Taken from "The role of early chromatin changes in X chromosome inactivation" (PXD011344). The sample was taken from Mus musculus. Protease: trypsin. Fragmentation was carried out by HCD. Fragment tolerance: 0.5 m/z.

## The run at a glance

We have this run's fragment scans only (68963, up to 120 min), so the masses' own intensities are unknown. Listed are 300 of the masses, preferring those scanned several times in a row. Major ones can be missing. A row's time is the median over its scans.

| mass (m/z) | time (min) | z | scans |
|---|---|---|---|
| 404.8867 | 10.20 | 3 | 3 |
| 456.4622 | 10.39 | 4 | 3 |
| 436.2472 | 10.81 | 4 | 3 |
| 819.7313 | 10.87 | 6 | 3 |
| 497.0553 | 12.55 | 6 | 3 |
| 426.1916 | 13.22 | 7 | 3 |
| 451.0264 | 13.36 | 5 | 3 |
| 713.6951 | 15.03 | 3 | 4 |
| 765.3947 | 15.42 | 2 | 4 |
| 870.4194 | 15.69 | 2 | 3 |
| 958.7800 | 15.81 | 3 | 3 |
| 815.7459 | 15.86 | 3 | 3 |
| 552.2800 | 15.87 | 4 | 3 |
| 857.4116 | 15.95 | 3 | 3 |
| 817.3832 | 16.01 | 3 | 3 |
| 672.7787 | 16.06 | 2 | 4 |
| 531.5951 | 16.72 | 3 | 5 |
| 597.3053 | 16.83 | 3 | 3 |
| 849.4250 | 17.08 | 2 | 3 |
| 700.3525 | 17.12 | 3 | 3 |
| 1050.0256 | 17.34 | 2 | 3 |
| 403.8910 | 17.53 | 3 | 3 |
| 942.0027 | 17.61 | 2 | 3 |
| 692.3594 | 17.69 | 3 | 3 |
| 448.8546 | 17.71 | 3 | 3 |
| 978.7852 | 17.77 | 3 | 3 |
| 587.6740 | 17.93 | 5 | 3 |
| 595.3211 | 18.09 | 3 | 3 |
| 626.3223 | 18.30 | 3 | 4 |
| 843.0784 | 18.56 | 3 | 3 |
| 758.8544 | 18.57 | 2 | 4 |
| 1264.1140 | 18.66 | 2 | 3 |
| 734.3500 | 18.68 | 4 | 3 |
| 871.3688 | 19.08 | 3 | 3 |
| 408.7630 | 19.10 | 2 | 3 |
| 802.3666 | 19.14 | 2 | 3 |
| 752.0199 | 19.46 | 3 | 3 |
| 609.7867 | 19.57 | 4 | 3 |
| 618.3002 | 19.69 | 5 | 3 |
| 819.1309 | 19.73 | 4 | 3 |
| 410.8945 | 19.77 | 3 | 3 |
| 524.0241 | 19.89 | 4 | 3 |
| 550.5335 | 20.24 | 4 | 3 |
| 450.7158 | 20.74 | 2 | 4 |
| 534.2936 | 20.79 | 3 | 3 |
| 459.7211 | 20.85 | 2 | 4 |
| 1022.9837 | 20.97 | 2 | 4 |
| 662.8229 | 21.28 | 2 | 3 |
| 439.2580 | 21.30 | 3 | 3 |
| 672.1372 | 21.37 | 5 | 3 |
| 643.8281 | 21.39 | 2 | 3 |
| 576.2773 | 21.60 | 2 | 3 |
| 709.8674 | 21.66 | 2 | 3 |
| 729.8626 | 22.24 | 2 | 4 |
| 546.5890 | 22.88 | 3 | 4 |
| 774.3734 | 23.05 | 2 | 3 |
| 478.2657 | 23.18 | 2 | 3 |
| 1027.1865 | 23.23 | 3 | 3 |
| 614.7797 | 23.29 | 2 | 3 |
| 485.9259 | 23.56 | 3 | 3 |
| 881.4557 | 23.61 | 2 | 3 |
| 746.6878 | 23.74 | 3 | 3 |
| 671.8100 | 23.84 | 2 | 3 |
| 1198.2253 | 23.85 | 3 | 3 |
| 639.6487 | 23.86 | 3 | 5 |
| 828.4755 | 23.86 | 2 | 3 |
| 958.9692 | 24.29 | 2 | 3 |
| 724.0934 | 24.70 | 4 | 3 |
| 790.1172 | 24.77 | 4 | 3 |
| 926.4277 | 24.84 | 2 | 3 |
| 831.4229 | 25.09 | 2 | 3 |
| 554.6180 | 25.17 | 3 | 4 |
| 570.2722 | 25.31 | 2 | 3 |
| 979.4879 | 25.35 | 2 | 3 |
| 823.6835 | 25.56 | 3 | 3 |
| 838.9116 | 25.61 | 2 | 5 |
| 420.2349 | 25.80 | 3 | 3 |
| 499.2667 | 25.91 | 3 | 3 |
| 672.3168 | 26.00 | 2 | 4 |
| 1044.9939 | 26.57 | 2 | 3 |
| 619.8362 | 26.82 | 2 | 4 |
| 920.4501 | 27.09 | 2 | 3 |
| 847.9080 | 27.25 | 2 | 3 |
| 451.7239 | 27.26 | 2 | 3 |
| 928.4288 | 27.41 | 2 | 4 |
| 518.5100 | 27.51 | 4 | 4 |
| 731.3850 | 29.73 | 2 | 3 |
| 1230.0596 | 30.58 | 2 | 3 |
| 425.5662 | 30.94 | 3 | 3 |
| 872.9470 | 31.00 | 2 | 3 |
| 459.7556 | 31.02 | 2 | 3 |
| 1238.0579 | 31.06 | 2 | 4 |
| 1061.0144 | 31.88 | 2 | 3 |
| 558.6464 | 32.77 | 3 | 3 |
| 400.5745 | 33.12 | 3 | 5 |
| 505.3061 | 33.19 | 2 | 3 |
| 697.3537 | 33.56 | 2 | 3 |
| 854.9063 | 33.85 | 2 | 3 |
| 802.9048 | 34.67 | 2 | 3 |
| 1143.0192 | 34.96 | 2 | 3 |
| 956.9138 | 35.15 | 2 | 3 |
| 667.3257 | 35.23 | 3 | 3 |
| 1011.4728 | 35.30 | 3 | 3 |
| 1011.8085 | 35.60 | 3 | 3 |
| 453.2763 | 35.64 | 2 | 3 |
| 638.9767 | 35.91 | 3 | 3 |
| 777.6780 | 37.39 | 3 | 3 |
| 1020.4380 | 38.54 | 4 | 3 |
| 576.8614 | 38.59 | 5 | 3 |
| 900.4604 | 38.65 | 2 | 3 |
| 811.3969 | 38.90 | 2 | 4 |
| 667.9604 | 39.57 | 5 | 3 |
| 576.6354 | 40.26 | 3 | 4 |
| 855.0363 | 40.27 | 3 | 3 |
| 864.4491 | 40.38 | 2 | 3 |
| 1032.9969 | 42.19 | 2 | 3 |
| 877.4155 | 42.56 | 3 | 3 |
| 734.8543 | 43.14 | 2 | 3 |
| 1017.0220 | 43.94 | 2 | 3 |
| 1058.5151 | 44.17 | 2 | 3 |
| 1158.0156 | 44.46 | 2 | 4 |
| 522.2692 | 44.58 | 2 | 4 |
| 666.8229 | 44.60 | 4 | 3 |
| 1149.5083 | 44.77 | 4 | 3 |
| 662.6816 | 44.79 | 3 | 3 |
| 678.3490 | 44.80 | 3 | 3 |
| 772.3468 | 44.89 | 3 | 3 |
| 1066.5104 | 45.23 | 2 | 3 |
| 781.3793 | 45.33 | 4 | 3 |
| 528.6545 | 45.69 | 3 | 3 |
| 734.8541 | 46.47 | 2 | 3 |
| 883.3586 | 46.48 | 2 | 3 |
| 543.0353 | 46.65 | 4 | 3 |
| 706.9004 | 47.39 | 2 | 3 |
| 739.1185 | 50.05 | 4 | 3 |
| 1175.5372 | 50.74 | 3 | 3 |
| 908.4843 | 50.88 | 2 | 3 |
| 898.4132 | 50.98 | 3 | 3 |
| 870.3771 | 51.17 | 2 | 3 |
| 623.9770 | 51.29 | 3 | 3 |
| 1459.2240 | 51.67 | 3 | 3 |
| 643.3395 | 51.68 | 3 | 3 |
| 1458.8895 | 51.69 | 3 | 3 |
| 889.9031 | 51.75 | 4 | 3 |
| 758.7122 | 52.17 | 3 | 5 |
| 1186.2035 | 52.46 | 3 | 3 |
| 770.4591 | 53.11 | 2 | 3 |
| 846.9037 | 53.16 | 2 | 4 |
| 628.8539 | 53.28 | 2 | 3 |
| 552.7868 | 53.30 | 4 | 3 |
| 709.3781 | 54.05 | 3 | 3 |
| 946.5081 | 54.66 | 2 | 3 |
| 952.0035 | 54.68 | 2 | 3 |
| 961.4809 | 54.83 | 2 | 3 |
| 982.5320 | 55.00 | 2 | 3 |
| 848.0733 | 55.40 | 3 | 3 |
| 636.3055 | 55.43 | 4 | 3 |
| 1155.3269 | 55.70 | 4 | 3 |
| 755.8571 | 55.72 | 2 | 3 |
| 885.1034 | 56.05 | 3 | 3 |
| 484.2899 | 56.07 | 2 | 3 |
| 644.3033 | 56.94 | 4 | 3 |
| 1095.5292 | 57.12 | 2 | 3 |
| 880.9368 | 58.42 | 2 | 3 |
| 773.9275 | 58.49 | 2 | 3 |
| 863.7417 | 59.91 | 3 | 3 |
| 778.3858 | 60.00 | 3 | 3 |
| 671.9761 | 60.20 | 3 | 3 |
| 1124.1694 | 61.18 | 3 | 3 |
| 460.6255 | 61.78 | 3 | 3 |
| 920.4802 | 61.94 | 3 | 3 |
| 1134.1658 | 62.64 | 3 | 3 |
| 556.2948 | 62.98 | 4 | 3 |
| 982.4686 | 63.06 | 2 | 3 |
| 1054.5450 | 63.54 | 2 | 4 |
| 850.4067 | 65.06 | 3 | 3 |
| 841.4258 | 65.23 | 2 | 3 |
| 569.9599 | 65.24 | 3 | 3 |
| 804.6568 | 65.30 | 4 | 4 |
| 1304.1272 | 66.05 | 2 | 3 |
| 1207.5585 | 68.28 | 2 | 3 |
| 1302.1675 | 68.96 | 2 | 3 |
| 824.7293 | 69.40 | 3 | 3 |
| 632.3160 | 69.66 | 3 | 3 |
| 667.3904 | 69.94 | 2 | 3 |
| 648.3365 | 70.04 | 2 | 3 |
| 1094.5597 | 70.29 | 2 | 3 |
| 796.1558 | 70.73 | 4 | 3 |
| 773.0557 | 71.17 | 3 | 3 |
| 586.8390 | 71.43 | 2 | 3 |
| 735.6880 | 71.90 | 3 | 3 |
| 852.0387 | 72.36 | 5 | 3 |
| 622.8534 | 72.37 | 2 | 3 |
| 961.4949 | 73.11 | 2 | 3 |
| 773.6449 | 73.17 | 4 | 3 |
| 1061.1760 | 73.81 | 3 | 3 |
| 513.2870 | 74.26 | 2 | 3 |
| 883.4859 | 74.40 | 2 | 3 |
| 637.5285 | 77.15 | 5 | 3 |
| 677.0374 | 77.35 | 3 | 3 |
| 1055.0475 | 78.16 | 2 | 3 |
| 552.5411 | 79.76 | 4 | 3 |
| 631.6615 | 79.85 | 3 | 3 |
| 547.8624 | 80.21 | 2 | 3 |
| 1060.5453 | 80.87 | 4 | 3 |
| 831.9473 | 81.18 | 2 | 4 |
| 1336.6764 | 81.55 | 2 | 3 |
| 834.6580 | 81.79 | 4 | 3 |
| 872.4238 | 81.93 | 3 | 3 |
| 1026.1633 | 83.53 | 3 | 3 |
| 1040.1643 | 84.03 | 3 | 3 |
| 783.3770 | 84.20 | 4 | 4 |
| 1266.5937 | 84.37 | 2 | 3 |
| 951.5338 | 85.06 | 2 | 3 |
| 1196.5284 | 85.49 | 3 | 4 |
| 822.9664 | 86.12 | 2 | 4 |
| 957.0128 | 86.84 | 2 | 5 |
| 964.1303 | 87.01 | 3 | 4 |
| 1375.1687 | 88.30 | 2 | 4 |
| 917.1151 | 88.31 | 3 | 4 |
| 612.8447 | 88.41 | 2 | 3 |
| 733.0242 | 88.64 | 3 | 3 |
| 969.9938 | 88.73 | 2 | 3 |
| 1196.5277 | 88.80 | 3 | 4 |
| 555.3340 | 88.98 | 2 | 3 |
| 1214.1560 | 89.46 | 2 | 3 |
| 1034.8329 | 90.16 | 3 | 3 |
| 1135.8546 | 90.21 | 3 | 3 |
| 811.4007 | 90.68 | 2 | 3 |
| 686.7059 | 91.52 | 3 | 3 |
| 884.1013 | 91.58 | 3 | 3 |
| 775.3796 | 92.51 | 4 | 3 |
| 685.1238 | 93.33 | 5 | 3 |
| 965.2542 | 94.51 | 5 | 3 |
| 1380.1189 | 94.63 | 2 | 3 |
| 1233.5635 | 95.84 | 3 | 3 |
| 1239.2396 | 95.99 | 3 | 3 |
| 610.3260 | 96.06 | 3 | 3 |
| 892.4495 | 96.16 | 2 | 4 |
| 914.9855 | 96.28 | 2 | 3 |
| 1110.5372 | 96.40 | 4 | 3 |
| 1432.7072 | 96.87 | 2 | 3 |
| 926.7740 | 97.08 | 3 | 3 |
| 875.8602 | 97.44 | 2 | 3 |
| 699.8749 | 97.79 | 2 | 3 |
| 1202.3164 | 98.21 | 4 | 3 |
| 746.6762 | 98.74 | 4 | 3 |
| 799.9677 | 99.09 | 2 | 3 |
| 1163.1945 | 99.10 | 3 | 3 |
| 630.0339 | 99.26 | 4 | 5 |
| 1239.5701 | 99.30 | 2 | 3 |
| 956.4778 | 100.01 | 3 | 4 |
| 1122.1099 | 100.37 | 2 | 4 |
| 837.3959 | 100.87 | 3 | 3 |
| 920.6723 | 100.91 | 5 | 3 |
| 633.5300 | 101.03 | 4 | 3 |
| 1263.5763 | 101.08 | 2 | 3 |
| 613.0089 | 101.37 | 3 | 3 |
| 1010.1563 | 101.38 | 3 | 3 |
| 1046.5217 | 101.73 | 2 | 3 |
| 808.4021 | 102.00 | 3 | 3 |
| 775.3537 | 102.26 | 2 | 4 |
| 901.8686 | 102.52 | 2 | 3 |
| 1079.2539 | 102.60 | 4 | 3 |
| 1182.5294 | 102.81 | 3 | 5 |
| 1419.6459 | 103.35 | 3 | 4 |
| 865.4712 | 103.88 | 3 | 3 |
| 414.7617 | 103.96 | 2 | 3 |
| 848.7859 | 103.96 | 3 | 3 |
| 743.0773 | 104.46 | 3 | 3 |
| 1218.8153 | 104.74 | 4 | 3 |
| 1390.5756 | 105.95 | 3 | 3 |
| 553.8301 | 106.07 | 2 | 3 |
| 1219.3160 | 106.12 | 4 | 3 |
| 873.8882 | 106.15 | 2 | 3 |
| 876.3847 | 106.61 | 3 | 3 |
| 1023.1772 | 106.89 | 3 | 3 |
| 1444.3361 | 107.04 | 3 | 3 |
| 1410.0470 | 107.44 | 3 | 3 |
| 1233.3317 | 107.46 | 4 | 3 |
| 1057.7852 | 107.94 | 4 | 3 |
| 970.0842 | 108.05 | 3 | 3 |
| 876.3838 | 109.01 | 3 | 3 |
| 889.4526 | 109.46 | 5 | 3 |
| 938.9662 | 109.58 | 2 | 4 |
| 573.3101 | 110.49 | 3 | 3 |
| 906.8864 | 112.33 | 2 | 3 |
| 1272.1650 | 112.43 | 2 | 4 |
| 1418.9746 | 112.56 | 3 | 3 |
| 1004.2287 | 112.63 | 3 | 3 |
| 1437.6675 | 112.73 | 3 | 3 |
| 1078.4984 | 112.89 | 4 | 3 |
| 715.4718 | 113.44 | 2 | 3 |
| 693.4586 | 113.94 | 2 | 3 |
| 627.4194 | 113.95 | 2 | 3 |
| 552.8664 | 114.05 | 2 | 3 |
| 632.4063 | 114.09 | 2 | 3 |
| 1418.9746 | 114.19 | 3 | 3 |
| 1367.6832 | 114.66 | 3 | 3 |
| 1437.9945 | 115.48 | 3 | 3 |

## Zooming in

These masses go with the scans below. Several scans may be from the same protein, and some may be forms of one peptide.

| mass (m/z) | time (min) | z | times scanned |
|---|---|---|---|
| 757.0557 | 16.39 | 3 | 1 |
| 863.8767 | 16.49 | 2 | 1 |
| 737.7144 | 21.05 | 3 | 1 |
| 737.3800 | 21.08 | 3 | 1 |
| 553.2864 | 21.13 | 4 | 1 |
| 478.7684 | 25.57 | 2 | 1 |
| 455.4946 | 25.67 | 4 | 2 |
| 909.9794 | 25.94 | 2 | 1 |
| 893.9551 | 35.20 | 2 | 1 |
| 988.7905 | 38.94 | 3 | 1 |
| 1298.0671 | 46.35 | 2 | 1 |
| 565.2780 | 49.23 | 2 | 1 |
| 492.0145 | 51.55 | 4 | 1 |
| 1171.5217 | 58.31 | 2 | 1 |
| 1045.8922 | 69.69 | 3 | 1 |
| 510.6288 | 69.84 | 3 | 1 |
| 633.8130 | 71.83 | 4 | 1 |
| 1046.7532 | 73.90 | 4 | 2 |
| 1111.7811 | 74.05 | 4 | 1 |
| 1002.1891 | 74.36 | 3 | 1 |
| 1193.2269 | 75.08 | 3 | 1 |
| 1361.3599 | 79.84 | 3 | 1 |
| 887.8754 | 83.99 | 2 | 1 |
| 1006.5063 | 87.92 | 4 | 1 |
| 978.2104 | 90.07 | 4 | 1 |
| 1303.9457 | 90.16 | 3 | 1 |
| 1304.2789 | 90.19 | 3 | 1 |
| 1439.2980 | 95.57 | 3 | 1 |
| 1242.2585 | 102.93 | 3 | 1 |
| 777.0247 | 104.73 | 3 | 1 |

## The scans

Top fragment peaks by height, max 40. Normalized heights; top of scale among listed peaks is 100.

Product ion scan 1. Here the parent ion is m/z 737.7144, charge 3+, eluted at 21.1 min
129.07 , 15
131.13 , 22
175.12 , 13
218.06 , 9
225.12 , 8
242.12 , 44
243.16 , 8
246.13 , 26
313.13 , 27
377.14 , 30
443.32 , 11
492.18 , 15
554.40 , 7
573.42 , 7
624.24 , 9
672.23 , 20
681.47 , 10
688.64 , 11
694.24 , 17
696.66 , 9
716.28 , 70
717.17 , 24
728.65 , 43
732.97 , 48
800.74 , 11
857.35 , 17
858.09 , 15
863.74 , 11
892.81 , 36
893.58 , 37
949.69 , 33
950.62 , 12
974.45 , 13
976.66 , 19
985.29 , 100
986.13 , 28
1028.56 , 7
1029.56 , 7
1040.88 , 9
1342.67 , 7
Peptide call: LQALANEQAATAHEVEKMQK as its M+1 isotope, probability 0.90
Labelled peaks:
129.07  y1-18
225.12  b2-17
242.12  b2
313.13  b3
672.23  y12^2
688.64  b19^3
716.28  b14-18^2 or b14-17^2
800.74  y14^2
857.35  y15^2
892.81  y16^2
949.69  y17^2
985.29  y18^2
1028.56  y8
1342.67  y12

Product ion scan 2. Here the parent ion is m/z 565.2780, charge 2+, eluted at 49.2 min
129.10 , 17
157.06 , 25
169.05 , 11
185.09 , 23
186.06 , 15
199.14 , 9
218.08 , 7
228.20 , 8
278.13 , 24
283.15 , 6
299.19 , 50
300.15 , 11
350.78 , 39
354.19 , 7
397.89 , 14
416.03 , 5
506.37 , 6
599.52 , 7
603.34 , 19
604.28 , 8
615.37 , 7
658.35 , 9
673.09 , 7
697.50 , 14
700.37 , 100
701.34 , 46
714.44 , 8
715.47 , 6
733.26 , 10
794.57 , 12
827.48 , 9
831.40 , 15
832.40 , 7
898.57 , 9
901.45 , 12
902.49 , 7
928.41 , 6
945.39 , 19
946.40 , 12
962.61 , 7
Peptide call: ALNMPPLDCR, probability 0.99
Labelled peaks:
157.06  a2 or y1-18
185.09  b2
278.13  y2
299.19  b3
350.78  y6^2
506.37  y4
603.34  y5
604.28  y5 iso1
700.37  y6
701.34  y6 iso1
831.40  y7
832.40  y7 iso1
928.41  y8-17
945.39  y8
946.40  y8 iso1

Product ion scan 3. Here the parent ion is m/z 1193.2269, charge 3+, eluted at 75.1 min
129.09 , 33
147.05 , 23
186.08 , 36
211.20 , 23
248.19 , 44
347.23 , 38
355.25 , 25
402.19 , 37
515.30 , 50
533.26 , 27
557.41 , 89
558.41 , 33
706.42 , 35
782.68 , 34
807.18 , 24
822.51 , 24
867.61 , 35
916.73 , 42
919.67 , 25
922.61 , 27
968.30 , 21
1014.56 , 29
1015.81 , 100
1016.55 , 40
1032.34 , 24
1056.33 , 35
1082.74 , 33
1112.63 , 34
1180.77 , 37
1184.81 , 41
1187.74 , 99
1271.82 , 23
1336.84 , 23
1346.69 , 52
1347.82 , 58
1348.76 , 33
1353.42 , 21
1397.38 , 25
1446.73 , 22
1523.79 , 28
Peptide call: ANFSLPEKCDYMDEVTYGELEKEEAQPIVTK as its M+1 isotope, probability 0.70; or ANFSLPEKCDYMDEVTYGELEKEEAQ[Deamidated]PIVTK, probability 0.10
A deamidated peptide is hard to tell from a heavier isotope of the unmodified one.
Labelled peaks (top candidate):
129.09  y1-18
147.05  y1
186.08  b2
248.19  y2
347.23  y3
402.19  b4-18
515.30  b5-18
533.26  b5
557.41  y5
558.41  y5 iso1
822.51  b14^2
867.61  y15^2
922.61  b16^2
1014.56  y9
1015.81  y26^3
1032.34  y18^2 or b18^2
1271.82  y11
1336.84  y23-18^2
1346.69  b23^2
1446.73  b25^2

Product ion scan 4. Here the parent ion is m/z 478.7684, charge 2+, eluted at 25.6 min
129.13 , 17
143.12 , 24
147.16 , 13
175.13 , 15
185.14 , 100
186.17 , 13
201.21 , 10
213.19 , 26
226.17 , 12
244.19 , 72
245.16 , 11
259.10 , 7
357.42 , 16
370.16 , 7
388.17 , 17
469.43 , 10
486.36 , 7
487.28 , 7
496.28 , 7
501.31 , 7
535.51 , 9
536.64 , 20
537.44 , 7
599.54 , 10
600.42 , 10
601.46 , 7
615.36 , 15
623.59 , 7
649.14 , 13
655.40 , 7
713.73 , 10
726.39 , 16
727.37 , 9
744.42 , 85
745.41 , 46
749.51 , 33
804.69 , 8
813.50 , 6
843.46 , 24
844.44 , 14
Peptide call: LVEEELPK, probability 0.99
Labelled peaks:
129.13  y1-18
147.16  y1
185.14  a2
213.19  b2
226.17  y2-18
244.19  y2
357.42  y3
486.36  y4
615.36  y5
726.39  y6-18
744.42  y6
745.41  y6 iso1
843.46  y7
844.44  y7 iso1

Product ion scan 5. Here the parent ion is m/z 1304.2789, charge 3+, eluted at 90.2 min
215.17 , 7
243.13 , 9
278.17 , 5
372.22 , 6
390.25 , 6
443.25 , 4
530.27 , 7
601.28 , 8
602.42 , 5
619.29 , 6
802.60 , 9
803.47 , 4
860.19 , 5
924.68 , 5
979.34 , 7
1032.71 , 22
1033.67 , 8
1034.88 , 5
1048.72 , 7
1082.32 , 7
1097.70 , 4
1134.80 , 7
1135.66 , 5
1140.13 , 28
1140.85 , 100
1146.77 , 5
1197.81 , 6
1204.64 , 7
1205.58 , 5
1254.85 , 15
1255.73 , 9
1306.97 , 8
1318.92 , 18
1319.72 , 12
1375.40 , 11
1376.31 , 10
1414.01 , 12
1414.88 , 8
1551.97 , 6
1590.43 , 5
Peptide call: ELFASALSNDLLQNCQVSEEDGRGEPAMESSQIVSR as its M+1 isotope, probability 0.50; or ELFASALSNDLLQNCQ[Deamidated]VSEEDGRGEPAMESSQIVSR, probability 0.10; or ELFASALSNDLLQN[Deamidated]CQVSEEDGRGEPAMESSQIVSR, probability 0.10; or ELFASALSNDLLQ[Deamidated]NCQVSEEDGRGEPAMESSQIVSR, probability 0.05
Labelled peaks (top candidate):
215.17  a2
243.13  b2
372.22  b3-18
390.25  b3
443.25  b4-18
530.27  b5-18
601.28  b6-18
619.29  b6
802.60  y15^2
860.19  y16^2
924.68  y17^2
1032.71  y19^2
1048.72  b10
1082.32  y20^2
1197.81  y22^2
1204.64  y11
1205.58  y11 iso1
1254.85  y23^2
1318.92  y24^2
1375.40  y25^2

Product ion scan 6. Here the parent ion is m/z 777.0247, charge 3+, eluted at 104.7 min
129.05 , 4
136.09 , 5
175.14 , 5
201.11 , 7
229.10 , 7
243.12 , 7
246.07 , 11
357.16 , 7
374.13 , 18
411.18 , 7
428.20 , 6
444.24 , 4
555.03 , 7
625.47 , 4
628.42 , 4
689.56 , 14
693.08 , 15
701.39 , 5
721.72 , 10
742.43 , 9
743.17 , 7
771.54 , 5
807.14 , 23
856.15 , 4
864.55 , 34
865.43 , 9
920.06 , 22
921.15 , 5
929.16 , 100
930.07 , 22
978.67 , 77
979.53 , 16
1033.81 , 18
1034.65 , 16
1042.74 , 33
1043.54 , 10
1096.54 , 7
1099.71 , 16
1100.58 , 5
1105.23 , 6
Peptide call: MNQVEDEVFEEFCREIGVR, probability 0.99
Labelled peaks:
175.14  y1
229.10  b2-17
246.07  b2
357.16  b3-17
374.13  b3
444.24  y4
555.03  y9^2
693.08  y11^2
742.43  y12^2
807.14  y13^2
864.55  y14^2
920.06  y15-18^2
929.16  y15^2
978.67  y16^2
1033.81  y17-18^2 or y17-17^2
1042.74  y17^2
1099.71  y18^2

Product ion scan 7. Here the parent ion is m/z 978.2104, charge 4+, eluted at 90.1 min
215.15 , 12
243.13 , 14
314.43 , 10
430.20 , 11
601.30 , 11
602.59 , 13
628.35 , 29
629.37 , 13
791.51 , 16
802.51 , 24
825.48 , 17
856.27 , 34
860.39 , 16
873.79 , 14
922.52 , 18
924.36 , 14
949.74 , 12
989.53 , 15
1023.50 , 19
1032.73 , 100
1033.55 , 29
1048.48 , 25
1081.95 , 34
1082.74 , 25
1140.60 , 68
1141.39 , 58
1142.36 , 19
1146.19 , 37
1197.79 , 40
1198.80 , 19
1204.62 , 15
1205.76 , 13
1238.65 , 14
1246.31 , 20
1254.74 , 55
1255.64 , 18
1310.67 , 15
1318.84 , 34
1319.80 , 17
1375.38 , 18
Peptide call: ELFASALSNDLLQNCQVSEEDGRGEPAMESSQIVSR, probability 0.90
Labelled peaks:
215.15  a2
243.13  b2
601.30  b6-18
791.51  a8
802.51  y15^2
924.36  y17^2 or b17^2
1032.73  y19^2
1048.48  b10
1081.95  y20^2
1146.19  y21^2
1197.79  y22^2
1204.62  y11
1205.76  y11 iso1
1254.74  y23^2
1318.84  y24^2
1375.38  y25^2

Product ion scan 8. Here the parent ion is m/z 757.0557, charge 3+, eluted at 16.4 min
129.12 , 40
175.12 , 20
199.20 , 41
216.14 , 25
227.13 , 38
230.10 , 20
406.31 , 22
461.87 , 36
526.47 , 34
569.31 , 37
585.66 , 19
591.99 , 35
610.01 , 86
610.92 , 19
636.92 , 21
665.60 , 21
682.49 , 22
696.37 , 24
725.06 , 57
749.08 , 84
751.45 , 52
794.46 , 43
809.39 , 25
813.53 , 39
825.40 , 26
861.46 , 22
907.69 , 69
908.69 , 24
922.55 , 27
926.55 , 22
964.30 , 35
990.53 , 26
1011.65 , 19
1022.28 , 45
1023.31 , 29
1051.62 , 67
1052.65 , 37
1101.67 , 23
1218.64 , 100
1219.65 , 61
Peptide call: ILARDPQQEPMEETENLKK, probability 0.90
Labelled peaks:
129.12  y1-18
199.20  a2
227.13  b2
461.87  b8^2
526.47  b9^2
569.31  b5
610.01  y10^2
751.45  p-18^3
794.46  b7
861.46  y7
922.55  b8
990.53  y8
1022.28  y17^2
1051.62  b9
1052.65  b9 iso1
1218.64  y10
1219.65  y10 iso1

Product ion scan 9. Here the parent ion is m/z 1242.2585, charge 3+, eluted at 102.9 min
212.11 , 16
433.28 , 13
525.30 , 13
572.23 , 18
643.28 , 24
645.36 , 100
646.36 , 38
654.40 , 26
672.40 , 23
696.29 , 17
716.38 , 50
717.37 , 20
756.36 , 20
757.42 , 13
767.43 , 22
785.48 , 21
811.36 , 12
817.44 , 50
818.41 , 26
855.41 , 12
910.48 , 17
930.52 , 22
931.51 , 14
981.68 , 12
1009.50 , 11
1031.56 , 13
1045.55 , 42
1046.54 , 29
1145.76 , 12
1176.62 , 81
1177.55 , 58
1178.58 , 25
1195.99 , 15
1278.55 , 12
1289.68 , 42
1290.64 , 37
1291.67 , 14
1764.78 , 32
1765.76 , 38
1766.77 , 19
Peptide call: KMAAAAAEASGPSCSSAAAAAGAGAAGVSEWLVLRDGCMR as its M+2 isotope, probability 0.60
Labelled peaks:
572.23  b13^2
716.38  a8
811.36  y14^2
817.44  b19^2
910.48  y17^2
1045.55  y21^2
1195.99  y25^2
1765.76  b39-18^2

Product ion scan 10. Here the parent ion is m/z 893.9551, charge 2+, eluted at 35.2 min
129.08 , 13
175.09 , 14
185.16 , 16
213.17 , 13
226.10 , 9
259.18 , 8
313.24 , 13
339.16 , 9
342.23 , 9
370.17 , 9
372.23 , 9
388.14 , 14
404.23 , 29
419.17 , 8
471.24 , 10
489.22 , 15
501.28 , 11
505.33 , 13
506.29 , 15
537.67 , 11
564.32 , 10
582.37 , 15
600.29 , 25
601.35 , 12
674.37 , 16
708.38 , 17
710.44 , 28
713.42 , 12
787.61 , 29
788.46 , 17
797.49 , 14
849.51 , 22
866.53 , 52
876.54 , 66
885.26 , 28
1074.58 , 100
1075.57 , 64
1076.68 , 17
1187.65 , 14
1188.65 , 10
Compared with scan 4, this peptide measures about 830.37 Da heavier. Recurring here: scan 4's b2. Moved by the same mass: scan 4's y2 to 1074.58 (y10 here), y3 to 1187.65 (y11 here).
Peptide call: LVEEELPKMQADAGTR, probability 0.99
Labelled peaks:
175.09  y1
185.16  a2
213.17  b2
259.18  y2-17
342.23  b3
404.23  y4
471.24  b4
489.22  y9^2
501.28  y5-18
582.37  b5-18
600.29  b5
601.35  b5 iso1
713.42  b6
849.51  y8
885.26  p-18^2
1074.58  y10
1075.57  y10 iso1
1187.65  y11
1188.65  y11 iso1

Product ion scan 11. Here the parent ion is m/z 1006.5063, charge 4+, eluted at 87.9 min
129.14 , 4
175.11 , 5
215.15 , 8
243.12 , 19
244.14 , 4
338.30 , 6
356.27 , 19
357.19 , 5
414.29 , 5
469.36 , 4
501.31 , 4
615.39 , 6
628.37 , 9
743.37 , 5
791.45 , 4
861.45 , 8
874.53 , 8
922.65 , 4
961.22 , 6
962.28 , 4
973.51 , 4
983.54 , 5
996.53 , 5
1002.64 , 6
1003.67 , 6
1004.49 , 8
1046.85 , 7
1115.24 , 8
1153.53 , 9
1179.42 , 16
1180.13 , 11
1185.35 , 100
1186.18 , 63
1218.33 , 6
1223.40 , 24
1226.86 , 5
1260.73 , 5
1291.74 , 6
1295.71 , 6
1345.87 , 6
Peptide call: ELLLPNWQGSGSHGLTIAQRDDGVFVQEVMQNSPAAR as its M+2 isotope, probability 0.85
Labelled peaks:
175.11  y1
215.15  a2
243.12  b2
338.30  b3-18
356.27  b3
357.19  b3 iso1
414.29  y4
469.36  b4
501.31  y5
615.39  y6
743.37  y7
973.51  y9
1185.35  y33^3

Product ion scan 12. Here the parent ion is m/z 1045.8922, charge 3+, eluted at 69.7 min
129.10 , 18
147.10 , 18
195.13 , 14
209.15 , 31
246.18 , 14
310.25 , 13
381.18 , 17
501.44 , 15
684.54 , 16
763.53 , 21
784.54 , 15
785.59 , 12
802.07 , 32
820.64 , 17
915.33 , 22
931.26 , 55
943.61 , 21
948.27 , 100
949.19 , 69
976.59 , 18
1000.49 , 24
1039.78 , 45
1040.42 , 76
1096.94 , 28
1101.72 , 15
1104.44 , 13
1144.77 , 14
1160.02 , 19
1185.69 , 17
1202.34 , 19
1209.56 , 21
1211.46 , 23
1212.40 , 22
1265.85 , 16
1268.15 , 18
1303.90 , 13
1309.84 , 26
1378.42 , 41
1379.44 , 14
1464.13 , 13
Peptide call: HATAHSLVLVDELGRGTATFDGTAIANAVVK as its M+1 isotope, probability 0.55; or HATAHSLVLVDELGR[Deamidated]GTATFDGTAIANAVVK, probability 0.05
A deamidated peptide is hard to tell from a heavier isotope of the unmodified one.
Labelled peaks (top candidate):
129.10  y1-18
147.10  y1
209.15  b2
246.18  y2
310.25  b3
381.18  b4
915.33  b18^2
931.26  b28^3 or y19^2
943.61  y10
976.59  y29^3
1039.78  p-18^3
1096.94  b21^2
1144.77  b11
1160.02  y23^2
1202.34  b24-18^2
1209.56  y24^2
1211.46  b24^2
1265.85  y25^2
1268.15  b25^2
1464.13  y29^2

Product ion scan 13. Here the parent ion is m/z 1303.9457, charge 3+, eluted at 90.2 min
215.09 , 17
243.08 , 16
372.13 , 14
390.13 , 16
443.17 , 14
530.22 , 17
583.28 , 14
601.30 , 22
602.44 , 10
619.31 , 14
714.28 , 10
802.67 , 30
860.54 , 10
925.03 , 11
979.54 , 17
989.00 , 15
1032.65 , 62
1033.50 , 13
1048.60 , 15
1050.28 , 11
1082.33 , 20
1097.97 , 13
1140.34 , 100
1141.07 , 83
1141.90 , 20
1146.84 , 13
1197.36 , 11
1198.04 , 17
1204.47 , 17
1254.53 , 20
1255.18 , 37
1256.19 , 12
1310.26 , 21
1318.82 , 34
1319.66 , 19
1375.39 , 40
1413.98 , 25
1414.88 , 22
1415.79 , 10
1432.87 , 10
The same neutral mass as scan 7, in a different charge state and at about the same time. The peaks in common include that scan's b10, y11, y19^2, y20^2, y22^2, y23^2, y24^2 and y25^2.
Peptide call: ELFASALSNDLLQNCQVSEEDGRGEPAMESSQIVSR, probability 0.90
Labelled peaks:
215.09  a2
243.08  b2
372.13  b3-18
390.13  b3
443.17  b4-18
530.22  b5-18
601.30  b6-18
619.31  b6
714.28  b7-18
989.00  y18^2
1032.65  y19^2
1048.60  b10
1082.33  y20^2
1097.97  y30^3
1197.36  y22^2
1204.47  y11
1254.53  y23^2
1318.82  y24^2
1375.39  y25^2

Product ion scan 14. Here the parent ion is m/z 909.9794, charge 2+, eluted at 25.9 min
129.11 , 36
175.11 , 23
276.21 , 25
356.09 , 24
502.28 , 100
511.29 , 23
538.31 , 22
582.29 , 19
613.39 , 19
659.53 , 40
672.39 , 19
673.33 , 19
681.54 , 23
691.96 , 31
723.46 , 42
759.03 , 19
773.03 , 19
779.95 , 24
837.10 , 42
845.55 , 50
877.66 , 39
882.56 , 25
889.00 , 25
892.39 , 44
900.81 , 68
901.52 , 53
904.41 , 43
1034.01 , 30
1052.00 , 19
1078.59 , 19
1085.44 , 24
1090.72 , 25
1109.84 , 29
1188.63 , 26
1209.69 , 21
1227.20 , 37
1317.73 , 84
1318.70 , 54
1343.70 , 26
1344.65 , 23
Peptide call: FLIHVGRDHLEPEEK, probability 0.99
Labelled peaks:
129.11  y1-18
276.21  y2
356.09  b3-18
502.28  y4
511.29  b4
538.31  b9^2
582.29  a5
613.39  y5-18
659.53  b11^2
723.46  y12^2
779.95  y13^2
900.81  p-18^2
1188.63  b10
1209.69  y10
1317.73  b11
1318.70  b11 iso1

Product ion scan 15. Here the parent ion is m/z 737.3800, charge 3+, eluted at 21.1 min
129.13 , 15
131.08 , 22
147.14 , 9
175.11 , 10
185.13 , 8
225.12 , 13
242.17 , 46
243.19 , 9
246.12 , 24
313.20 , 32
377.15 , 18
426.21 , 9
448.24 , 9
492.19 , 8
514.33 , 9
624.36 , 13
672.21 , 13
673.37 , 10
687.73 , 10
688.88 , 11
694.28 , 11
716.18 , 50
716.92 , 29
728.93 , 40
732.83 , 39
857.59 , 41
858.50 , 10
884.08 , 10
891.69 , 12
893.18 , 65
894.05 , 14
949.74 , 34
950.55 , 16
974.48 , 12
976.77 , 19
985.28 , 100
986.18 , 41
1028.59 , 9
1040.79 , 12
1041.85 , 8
Peptide call: LQALANEQAATAHEVEKMQK, probability 0.90
Labelled peaks:
129.13  y1-18
147.14  y1
225.12  b2-17
242.17  b2
313.20  b3
426.21  b4
672.21  y12^2
688.88  b19^3
857.59  y15^2
884.08  y16-18^2
891.69  y7
893.18  y16^2
949.74  y17^2
985.28  y18^2
1028.59  y8

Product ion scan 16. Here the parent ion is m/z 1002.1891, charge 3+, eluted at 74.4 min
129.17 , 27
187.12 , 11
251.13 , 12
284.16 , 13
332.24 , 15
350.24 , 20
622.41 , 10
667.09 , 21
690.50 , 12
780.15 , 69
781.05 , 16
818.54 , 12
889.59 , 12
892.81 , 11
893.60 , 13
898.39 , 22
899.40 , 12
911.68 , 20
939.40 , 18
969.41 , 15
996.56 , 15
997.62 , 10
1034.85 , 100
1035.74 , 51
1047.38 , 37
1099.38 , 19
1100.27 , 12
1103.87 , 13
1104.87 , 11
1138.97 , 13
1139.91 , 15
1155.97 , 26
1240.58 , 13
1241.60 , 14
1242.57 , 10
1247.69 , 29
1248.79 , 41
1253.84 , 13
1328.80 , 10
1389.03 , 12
Peptide call: VKGDVDLALPNVEGDLKGPEIDIEGPEGK as its M+1 isotope, probability 0.50
Labelled peaks:
129.17  y1-18
187.12  y2-17
818.54  b16^2 or y16-18^2
893.60  b9-18
939.40  y9-18
1047.38  y20^2
1103.87  y21^2
1138.97  y22^2
1240.58  y12
1389.03  y27^2

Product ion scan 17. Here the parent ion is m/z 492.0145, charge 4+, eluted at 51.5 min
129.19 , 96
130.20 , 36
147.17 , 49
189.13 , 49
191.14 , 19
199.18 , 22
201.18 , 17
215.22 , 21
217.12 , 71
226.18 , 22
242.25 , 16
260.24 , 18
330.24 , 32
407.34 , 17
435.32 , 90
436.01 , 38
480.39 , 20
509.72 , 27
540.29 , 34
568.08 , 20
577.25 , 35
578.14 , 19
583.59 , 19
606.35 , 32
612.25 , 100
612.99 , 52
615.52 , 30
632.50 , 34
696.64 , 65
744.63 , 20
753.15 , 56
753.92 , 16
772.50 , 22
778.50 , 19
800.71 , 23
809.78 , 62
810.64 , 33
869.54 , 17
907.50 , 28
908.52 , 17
Peptide call: MSELLKEVQEENKFLK, probability 0.99
Labelled peaks:
129.19  y1-18
147.17  y1
191.14  a2
201.18  b2-18
242.25  y2-18
260.24  y2
407.34  y3
540.29  y13^3
568.08  y9^2
612.25  y15^3
632.50  y10^2
696.64  y11^2
753.15  y12^2
778.50  y6
809.78  y13^2
907.50  y7
908.52  y7 iso1

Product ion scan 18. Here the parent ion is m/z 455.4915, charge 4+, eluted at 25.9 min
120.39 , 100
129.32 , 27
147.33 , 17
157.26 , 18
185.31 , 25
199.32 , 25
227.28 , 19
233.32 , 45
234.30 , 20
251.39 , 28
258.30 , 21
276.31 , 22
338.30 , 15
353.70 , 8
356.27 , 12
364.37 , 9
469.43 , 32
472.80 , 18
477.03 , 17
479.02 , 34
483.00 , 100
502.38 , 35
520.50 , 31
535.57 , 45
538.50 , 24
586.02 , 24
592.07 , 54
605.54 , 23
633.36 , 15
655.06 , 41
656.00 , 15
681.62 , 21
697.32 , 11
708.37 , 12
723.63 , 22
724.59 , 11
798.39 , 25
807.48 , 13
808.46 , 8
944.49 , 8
Same neutral mass as scan 14, in a different charge state and at about the same time. Recurring here: that scan's b9^2, y2, y4 and y12^2.
Peptide call: FLIHVGRDHLEPEEK, probability 0.99
Labelled peaks:
147.33  y1
233.32  a2
276.31  y2
353.70  b9-17^3
356.27  b3-18
483.00  y12^3
502.38  y4
520.50  y13^3
538.50  b9^2
586.02  b10-18^2
605.54  y10^2
655.06  y11^2
708.37  b12^2
723.63  y12^2

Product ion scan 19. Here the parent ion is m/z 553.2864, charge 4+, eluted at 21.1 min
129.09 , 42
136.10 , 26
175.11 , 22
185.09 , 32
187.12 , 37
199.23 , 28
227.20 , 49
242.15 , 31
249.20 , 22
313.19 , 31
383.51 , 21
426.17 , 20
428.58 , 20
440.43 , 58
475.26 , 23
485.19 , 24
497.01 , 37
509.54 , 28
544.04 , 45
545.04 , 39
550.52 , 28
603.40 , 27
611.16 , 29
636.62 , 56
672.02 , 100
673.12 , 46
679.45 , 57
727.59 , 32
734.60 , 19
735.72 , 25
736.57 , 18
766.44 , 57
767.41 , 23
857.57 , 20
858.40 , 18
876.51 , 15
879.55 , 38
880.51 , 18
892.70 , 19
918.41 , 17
The same neutral mass as scan 15, in a different charge state and at about the same time. Recurring here: scan 15's b2, b3, b4, y12^2, y15^2 and y16^2.
Peptide call: LQALANEQAATAHEVEKMQK, probability 0.90
Labelled peaks:
129.09  y1-18
242.15  b2
249.20  b5^2
313.19  b3
426.17  b4
497.01  b10-18^2 or b5
550.52  y9^2
611.16  b6
636.62  y11^2
672.02  y12^2
735.72  y13^2
857.57  y15^2
892.70  y16^2

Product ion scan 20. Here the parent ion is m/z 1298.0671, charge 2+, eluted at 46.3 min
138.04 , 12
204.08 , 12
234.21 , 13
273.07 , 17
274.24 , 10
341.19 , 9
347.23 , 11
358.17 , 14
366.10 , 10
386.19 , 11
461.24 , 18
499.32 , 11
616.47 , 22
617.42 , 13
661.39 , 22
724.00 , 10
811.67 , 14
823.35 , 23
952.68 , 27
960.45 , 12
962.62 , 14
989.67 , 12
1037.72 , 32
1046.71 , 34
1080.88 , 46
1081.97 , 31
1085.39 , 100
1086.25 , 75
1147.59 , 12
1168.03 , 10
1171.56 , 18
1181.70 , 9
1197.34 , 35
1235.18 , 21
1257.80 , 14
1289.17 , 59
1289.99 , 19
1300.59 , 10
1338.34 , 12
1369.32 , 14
Peptide call: SDVSDQEEDEESERCPVSINLSK, probability 0.90
Labelled peaks:
234.21  y2
347.23  y3
461.24  y4
661.39  y6
960.45  y9
1037.72  y18-18^2
1046.71  y18^2
1147.59  y20^2
1181.70  b21^2
1197.34  y21^2
1289.17  p-18^2

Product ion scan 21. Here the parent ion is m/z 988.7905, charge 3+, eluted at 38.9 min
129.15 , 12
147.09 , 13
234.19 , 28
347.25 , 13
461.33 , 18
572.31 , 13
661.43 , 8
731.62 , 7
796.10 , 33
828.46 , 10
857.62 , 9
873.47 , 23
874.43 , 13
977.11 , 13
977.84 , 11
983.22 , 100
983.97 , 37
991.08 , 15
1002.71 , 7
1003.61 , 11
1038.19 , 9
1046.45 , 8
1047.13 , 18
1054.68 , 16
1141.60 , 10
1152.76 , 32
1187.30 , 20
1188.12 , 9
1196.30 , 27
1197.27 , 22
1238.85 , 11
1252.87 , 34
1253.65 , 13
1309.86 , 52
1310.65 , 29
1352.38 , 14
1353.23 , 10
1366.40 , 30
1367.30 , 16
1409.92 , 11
Relative to scan 20, this peptide measures about 369.23 Da heavier. Recurring here: scan 20's y2, y3, y4, y6 and y18^2. Moved by the same mass, divided by the ion's charge: scan 20's b21^2 to 1366.40 (b24^2 here).
Peptide call: NVRSDVSDQEEDEESERCPVSINLSK, probability 0.90
Labelled peaks:
129.15  y1-18
147.09  y1
234.19  y2
347.25  y3
461.33  y4
572.31  b5
661.43  y6
731.62  y13^2
796.10  y14^2
857.62  y8
873.47  b8
874.43  b8 iso1
1002.71  b17^2
1046.45  y18^2
1054.68  b18^2
1152.76  b20^2
1196.30  b21^2
1252.87  b22^2
1309.86  b23^2
1366.40  b24^2
1409.92  b25^2

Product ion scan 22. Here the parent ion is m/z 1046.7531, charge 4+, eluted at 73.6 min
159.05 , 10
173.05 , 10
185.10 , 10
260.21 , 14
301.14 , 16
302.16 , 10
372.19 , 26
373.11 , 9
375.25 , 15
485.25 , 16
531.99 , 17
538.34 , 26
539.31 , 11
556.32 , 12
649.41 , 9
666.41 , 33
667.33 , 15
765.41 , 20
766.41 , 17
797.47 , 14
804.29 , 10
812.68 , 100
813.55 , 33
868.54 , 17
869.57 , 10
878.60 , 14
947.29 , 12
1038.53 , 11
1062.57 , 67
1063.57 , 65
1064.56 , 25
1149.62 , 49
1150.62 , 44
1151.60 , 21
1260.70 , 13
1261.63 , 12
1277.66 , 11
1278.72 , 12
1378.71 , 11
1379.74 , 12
Peptide call: TAQALAQLAAQHSQSGSTTTSSWDMGSTTQSPSLVQYDLK as its M+1 isotope, probability 0.85
Labelled peaks:
159.05  W immonium
173.05  b2
260.21  y2
301.14  b3
372.19  b4
373.11  b4 iso1
375.25  y3
485.25  b5
531.99  y9^2
538.34  y4
556.32  b6
649.41  y5-17
666.41  y5
765.41  y6
797.47  b8
812.68  y15^2
868.54  b9
869.57  b9 iso1
878.60  y7
1062.57  y9
1149.62  y10
1150.62  y10 iso1
1260.70  y11-17
1261.63  y11-17 iso1
1277.66  y11
1378.71  y12

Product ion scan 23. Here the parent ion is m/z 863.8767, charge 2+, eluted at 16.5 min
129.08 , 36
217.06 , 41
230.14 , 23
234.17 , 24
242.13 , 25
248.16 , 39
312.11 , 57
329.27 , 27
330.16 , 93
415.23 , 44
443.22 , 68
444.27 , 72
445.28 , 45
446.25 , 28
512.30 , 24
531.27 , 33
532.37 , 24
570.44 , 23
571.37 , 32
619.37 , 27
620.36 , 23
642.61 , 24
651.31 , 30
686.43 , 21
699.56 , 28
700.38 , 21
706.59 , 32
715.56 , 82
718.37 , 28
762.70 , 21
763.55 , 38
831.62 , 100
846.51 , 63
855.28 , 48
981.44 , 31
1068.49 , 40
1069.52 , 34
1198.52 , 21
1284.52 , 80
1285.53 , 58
Peptide call: [Acetyl]-ATDISESSGADCKGDTK, probability 0.90
Labelled peaks:
129.08  y1-18
230.14  y2-18
248.16  y2
312.11  b3-18
330.16  b3
415.23  a4
443.22  b4
512.30  b5-18
531.27  y5-17
642.61  y13^2
651.31  y6
699.56  y14^2
718.37  a7
981.44  y10
1068.49  y11
1069.52  y11 iso1
1284.52  y13
1285.53  y13 iso1

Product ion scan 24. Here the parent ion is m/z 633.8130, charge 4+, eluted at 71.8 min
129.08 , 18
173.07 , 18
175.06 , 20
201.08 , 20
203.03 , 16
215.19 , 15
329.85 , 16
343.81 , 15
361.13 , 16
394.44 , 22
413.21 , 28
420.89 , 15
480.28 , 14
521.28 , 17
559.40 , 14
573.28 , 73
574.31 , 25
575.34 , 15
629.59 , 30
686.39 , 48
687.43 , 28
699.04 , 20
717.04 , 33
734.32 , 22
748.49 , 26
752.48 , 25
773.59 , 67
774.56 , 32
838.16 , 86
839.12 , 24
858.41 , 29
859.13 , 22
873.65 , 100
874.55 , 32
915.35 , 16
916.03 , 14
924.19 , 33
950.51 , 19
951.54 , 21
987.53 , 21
Peptide call: GRFPDLTAELQRWDTAFDHEK, probability 0.90
Labelled peaks:
129.08  y1-18
343.81  b6^2
361.13  b3
394.44  b7^2
413.21  y3
573.28  b5
574.31  b5 iso1
629.59  p-18^4
686.39  b6
687.43  b6 iso1
717.04  y11^2
773.59  y12^2
838.16  y13^2
858.41  b8
873.65  y14^2
924.19  y15^2
987.53  b9

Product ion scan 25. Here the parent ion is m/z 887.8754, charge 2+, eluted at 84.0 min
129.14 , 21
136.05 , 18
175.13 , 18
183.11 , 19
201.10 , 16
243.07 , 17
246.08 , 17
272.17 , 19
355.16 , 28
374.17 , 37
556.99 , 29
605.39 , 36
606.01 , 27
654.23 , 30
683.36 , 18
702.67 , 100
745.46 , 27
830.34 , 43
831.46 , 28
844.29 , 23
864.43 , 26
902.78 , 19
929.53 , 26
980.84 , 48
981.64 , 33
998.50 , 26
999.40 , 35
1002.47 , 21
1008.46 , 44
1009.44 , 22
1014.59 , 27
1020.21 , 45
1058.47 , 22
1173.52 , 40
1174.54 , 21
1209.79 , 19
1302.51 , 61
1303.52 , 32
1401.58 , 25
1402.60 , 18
Compared with scan 6, the neutral mass is about 554.32 Da lighter. Recurring here: scan 6's b2, b3 and y1.
Peptide call: MNQVEDEVFEEFCR, probability 0.99
Labelled peaks:
175.13  y1
246.08  b2
374.17  b3
683.36  y5
830.34  y6
831.46  y6 iso1
929.53  y7
1058.47  y8
1173.52  y9
1174.54  y9 iso1
1302.51  y10
1303.52  y10 iso1
1401.58  y11
1402.60  y11 iso1

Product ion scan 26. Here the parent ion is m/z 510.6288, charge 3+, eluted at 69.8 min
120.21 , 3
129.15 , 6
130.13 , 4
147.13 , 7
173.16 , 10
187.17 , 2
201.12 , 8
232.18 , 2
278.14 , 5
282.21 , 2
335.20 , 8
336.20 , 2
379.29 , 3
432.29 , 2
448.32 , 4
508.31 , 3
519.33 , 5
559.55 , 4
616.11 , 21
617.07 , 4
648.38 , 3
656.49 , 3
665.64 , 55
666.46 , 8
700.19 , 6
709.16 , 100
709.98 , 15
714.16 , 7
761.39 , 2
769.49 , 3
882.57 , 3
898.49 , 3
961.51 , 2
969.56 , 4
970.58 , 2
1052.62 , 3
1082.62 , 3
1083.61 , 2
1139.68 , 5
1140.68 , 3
Peptide call: LSVLRAELEALGMK, probability 0.99
Labelled peaks:
129.15  y1-18
147.13  y1
173.16  a2
201.12  b2
278.14  y2
282.21  b3-18
335.20  y3
448.32  y4
519.33  y5
559.55  y10^2
616.11  y11^2
648.38  y6
656.49  y12-18^2
665.64  y12^2
709.16  y13^2
761.39  y7
769.49  b7
882.57  b8
961.51  y9
1082.62  b10
1083.61  b10 iso1

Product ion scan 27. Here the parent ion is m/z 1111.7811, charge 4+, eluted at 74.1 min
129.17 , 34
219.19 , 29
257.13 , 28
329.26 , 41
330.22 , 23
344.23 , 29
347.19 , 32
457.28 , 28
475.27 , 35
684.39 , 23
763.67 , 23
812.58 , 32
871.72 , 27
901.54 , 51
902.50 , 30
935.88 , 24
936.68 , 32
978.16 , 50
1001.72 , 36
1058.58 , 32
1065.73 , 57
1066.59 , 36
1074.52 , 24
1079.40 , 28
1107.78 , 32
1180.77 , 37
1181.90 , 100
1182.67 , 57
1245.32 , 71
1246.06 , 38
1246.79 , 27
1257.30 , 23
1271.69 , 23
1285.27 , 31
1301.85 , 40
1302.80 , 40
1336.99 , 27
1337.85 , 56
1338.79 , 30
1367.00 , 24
Peptide call: MIEEEQKNHLSGEICEMQTEELAGNSQILKEPETVGAQSI as its M+1 isotope, probability 0.85
Labelled peaks:
219.19  y2
347.19  y3
457.28  y5-18
475.27  y5
763.67  b13^2
871.72  b15^2
901.54  y9
902.50  y9 iso1
935.88  b16^2
978.16  y19^2 or b26^3
1001.72  b17^2
1058.58  b28^3
1065.73  b18^2
1180.77  b20^2
1181.90  b31^3
1245.32  b21^2
1257.30  b33^3
1271.69  y12
1301.85  b22^2
1336.99  b23^2 or b36-18^3

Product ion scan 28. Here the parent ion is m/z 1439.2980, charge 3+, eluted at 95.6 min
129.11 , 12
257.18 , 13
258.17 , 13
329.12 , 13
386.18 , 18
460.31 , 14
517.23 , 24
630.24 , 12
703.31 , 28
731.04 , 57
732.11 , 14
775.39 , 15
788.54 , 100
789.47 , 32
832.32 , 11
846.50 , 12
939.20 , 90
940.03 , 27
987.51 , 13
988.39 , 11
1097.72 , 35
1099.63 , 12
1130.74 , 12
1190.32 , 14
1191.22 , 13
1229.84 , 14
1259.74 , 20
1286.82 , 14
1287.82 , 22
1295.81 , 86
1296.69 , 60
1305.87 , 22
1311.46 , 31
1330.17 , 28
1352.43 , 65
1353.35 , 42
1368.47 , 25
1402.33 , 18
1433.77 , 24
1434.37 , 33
Peptide call: [Acetyl]-ATGGGPFEEVMHDQDLPNWSNDSVDDRLNNMEWGGQQK, probability 0.90
Labelled peaks:
129.11  y1-18
257.18  y2-18
329.12  b4
386.18  b5
460.31  y4
517.23  y5
630.24  b7
703.31  y6
731.04  y12^2
788.54  y13^2
832.32  y7
939.20  y16^2
987.51  b10
1190.32  y20^2
1229.84  y31^3
1295.81  y22^2
1330.17  y34^3
1352.43  y23^2

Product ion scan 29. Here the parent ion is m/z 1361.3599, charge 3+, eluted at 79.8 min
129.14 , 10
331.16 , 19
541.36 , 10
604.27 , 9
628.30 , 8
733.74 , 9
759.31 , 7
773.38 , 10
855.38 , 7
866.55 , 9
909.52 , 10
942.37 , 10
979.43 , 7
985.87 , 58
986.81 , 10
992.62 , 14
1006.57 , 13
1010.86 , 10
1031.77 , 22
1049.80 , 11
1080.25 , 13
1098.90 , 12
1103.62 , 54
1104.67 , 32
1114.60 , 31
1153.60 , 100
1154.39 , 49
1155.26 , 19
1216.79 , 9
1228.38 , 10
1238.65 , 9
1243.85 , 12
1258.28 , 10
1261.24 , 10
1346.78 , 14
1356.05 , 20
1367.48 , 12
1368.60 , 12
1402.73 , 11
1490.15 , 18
Peptide call: RQAFTPSSTMMEVFLQEKPPAVATSTAAPPPPSSPLPSK as its M+1 isotope, probability 0.25; or RQAFTPSSTMMEVFLQ[Deamidated]EKPPAVATSTAAPPPPSSPLPSK, probability 0.20
A deamidated peptide is hard to tell from a heavier isotope of the unmodified one.
Labelled peaks (top candidate):
129.14  a1 or y1-18
331.16  y3
541.36  y5
604.27  b5
628.30  y6
733.74  b13^2
909.52  y9
985.87  y21^2
992.62  b17^2
1006.57  y10
1049.80  y22^2
1098.90  y32^3
1103.62  y11
1104.67  y11 iso1
1153.60  b20^2
1238.65  b11 or b22^2
1346.78  y14
1367.48  b12
1368.60  b12 iso1
1490.15  b28^2

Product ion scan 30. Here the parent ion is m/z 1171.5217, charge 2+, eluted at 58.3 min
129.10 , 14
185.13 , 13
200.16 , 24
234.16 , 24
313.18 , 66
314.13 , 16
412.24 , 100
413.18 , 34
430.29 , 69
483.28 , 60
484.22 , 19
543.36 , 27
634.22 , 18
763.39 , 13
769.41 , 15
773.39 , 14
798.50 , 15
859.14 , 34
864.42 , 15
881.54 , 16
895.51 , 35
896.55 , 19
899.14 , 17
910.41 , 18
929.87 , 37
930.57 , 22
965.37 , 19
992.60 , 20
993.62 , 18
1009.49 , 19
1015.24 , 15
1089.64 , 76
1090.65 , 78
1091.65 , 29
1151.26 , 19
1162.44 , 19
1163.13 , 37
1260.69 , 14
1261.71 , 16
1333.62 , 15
Peptide call: KGGEFDEFVNDDTDDDLPVSK, probability 0.90
Labelled peaks:
129.10  y1-18
234.16  y2
412.24  y4-18
413.18  y4-18 iso1
430.29  y4
543.36  y5
634.22  b6
763.39  b7
773.39  y7
910.41  b8
992.60  b9-17
1009.49  b9
1162.44  p-18^2
1333.62  y12

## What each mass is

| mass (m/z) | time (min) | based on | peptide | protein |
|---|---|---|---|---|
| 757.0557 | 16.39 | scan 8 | ILARDPQQEPMEETENLKK | Pcm1 |
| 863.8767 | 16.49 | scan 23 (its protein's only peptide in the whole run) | [Acetyl]-ATDISESSGADCKGDTK | Denr (rests on one peptide) |
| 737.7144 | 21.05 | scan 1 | LQALANEQAATAHEVEKMQK as its M+1 isotope | a variant or close relative of Ktn1 |
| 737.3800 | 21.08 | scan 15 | LQALANEQAATAHEVEKMQK | a variant or close relative of Ktn1 |
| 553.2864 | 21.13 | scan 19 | LQALANEQAATAHEVEKMQK | a variant or close relative of Ktn1 |
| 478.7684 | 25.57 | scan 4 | LVEEELPK | Hirip3 |
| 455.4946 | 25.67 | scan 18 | FLIHVGRDHLEPEEK | Hirip3 |
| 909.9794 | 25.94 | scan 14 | FLIHVGRDHLEPEEK | Hirip3 |
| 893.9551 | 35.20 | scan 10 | LVEEELPKMQADAGTR | Hirip3 |
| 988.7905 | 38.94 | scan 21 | NVRSDVSDQEEDEESERCPVSINLSK | Pcm1 |
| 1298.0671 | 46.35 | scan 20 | SDVSDQEEDEESERCPVSINLSK | Pcm1 |
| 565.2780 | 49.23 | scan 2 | ALNMPPLDCR | Pcm1 |
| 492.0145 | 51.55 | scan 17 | MSELLKEVQEENKFLK | Ktn1 |
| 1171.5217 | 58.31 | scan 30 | KGGEFDEFVNDDTDDDLPVSK | Ctr9 |
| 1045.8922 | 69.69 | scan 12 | HATAHSLVLVDELGRGTATFDGTAIANAVVK as its M+1 isotope (uncertain) | Msh6, if the peptide is right |
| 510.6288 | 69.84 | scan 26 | LSVLRAELEALGMK | Hirip3 |
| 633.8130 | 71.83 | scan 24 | GRFPDLTAELQRWDTAFDHEK | Msh6 |
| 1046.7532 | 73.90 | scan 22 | TAQALAQLAAQHSQSGSTTTSSWDMGSTTQSPSLVQYDLK as its M+1 isotope | Ubap2l |
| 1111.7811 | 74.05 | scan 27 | MIEEEQKNHLSGEICEMQTEELAGNSQILKEPETVGAQSI as its M+1 isotope | Pcm1 |
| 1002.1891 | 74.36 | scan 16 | VKGDVDLALPNVEGDLKGPEIDIEGPEGK as its M+1 isotope (uncertain) | Ahnak, if the peptide is right |
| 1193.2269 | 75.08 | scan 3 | ANFSLPEKCDYMDEVTYGELEKEEAQPIVTK as its M+1 isotope (uncertain) | Hnrnpul2, if the peptide is right |
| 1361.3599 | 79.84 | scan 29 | RQAFTPSSTMMEVFLQEKPPAVATSTAAPPPPSSPLPSK as its M+1 isotope (only a guess) | Ubap2l, if the peptide is right |
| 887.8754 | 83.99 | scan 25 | MNQVEDEVFEEFCR | Smc1a |
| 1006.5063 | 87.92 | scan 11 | ELLLPNWQGSGSHGLTIAQRDDGVFVQEVMQNSPAAR as its M+2 isotope | Ahnak |
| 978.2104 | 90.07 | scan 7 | ELFASALSNDLLQNCQVSEEDGRGEPAMESSQIVSR | Pcm1 |
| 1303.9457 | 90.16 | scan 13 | ELFASALSNDLLQNCQVSEEDGRGEPAMESSQIVSR | Pcm1 |
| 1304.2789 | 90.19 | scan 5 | ELFASALSNDLLQNCQVSEEDGRGEPAMESSQIVSR as its M+1 isotope (uncertain) | Pcm1, if the peptide is right |
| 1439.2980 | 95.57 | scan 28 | [Acetyl]-ATGGGPFEEVMHDQDLPNWSNDSVDDRLNNMEWGGQQK | Pcm1 |
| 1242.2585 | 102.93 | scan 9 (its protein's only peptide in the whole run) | KMAAAAAEASGPSCSSAAAAAGAGAAGVSEWLVLRDGCMR as its M+2 isotope (uncertain) | Birc6, if the peptide is right (rests on one peptide) |
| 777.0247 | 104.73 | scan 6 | MNQVEDEVFEEFCREIGVR | Smc1a |

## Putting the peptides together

- Scans 1, 15, 17 and 19: 2 peptides of Kinectin (Ktn1, Q61595) or of its close relatives.
- Scans 2, 7, 8, 13, 20, 21, 27 and 28: 7 peptides of Pericentriolar material 1 protein (Pcm1, Q9R0L6). These scans cover residues 2-39, 173-208, 260-278, 599-608, 1763-1788 and 1986-2025 of its 2025 residues. Scan 5 may belong here too.
- Scans 4, 10, 14, 18 and 26: 4 peptides of HIRA-interacting protein 3 (Hirip3, Q8BLH7). These scans cover residues 33-47, 53-68 and 501-514 of its 601 residues.
- Scans 6 and 25: 2 peptides of Structural maintenance of chromosomes protein 1A (Smc1a, Q9CU62). These scans cover residues 769-787 of its 1233 residues.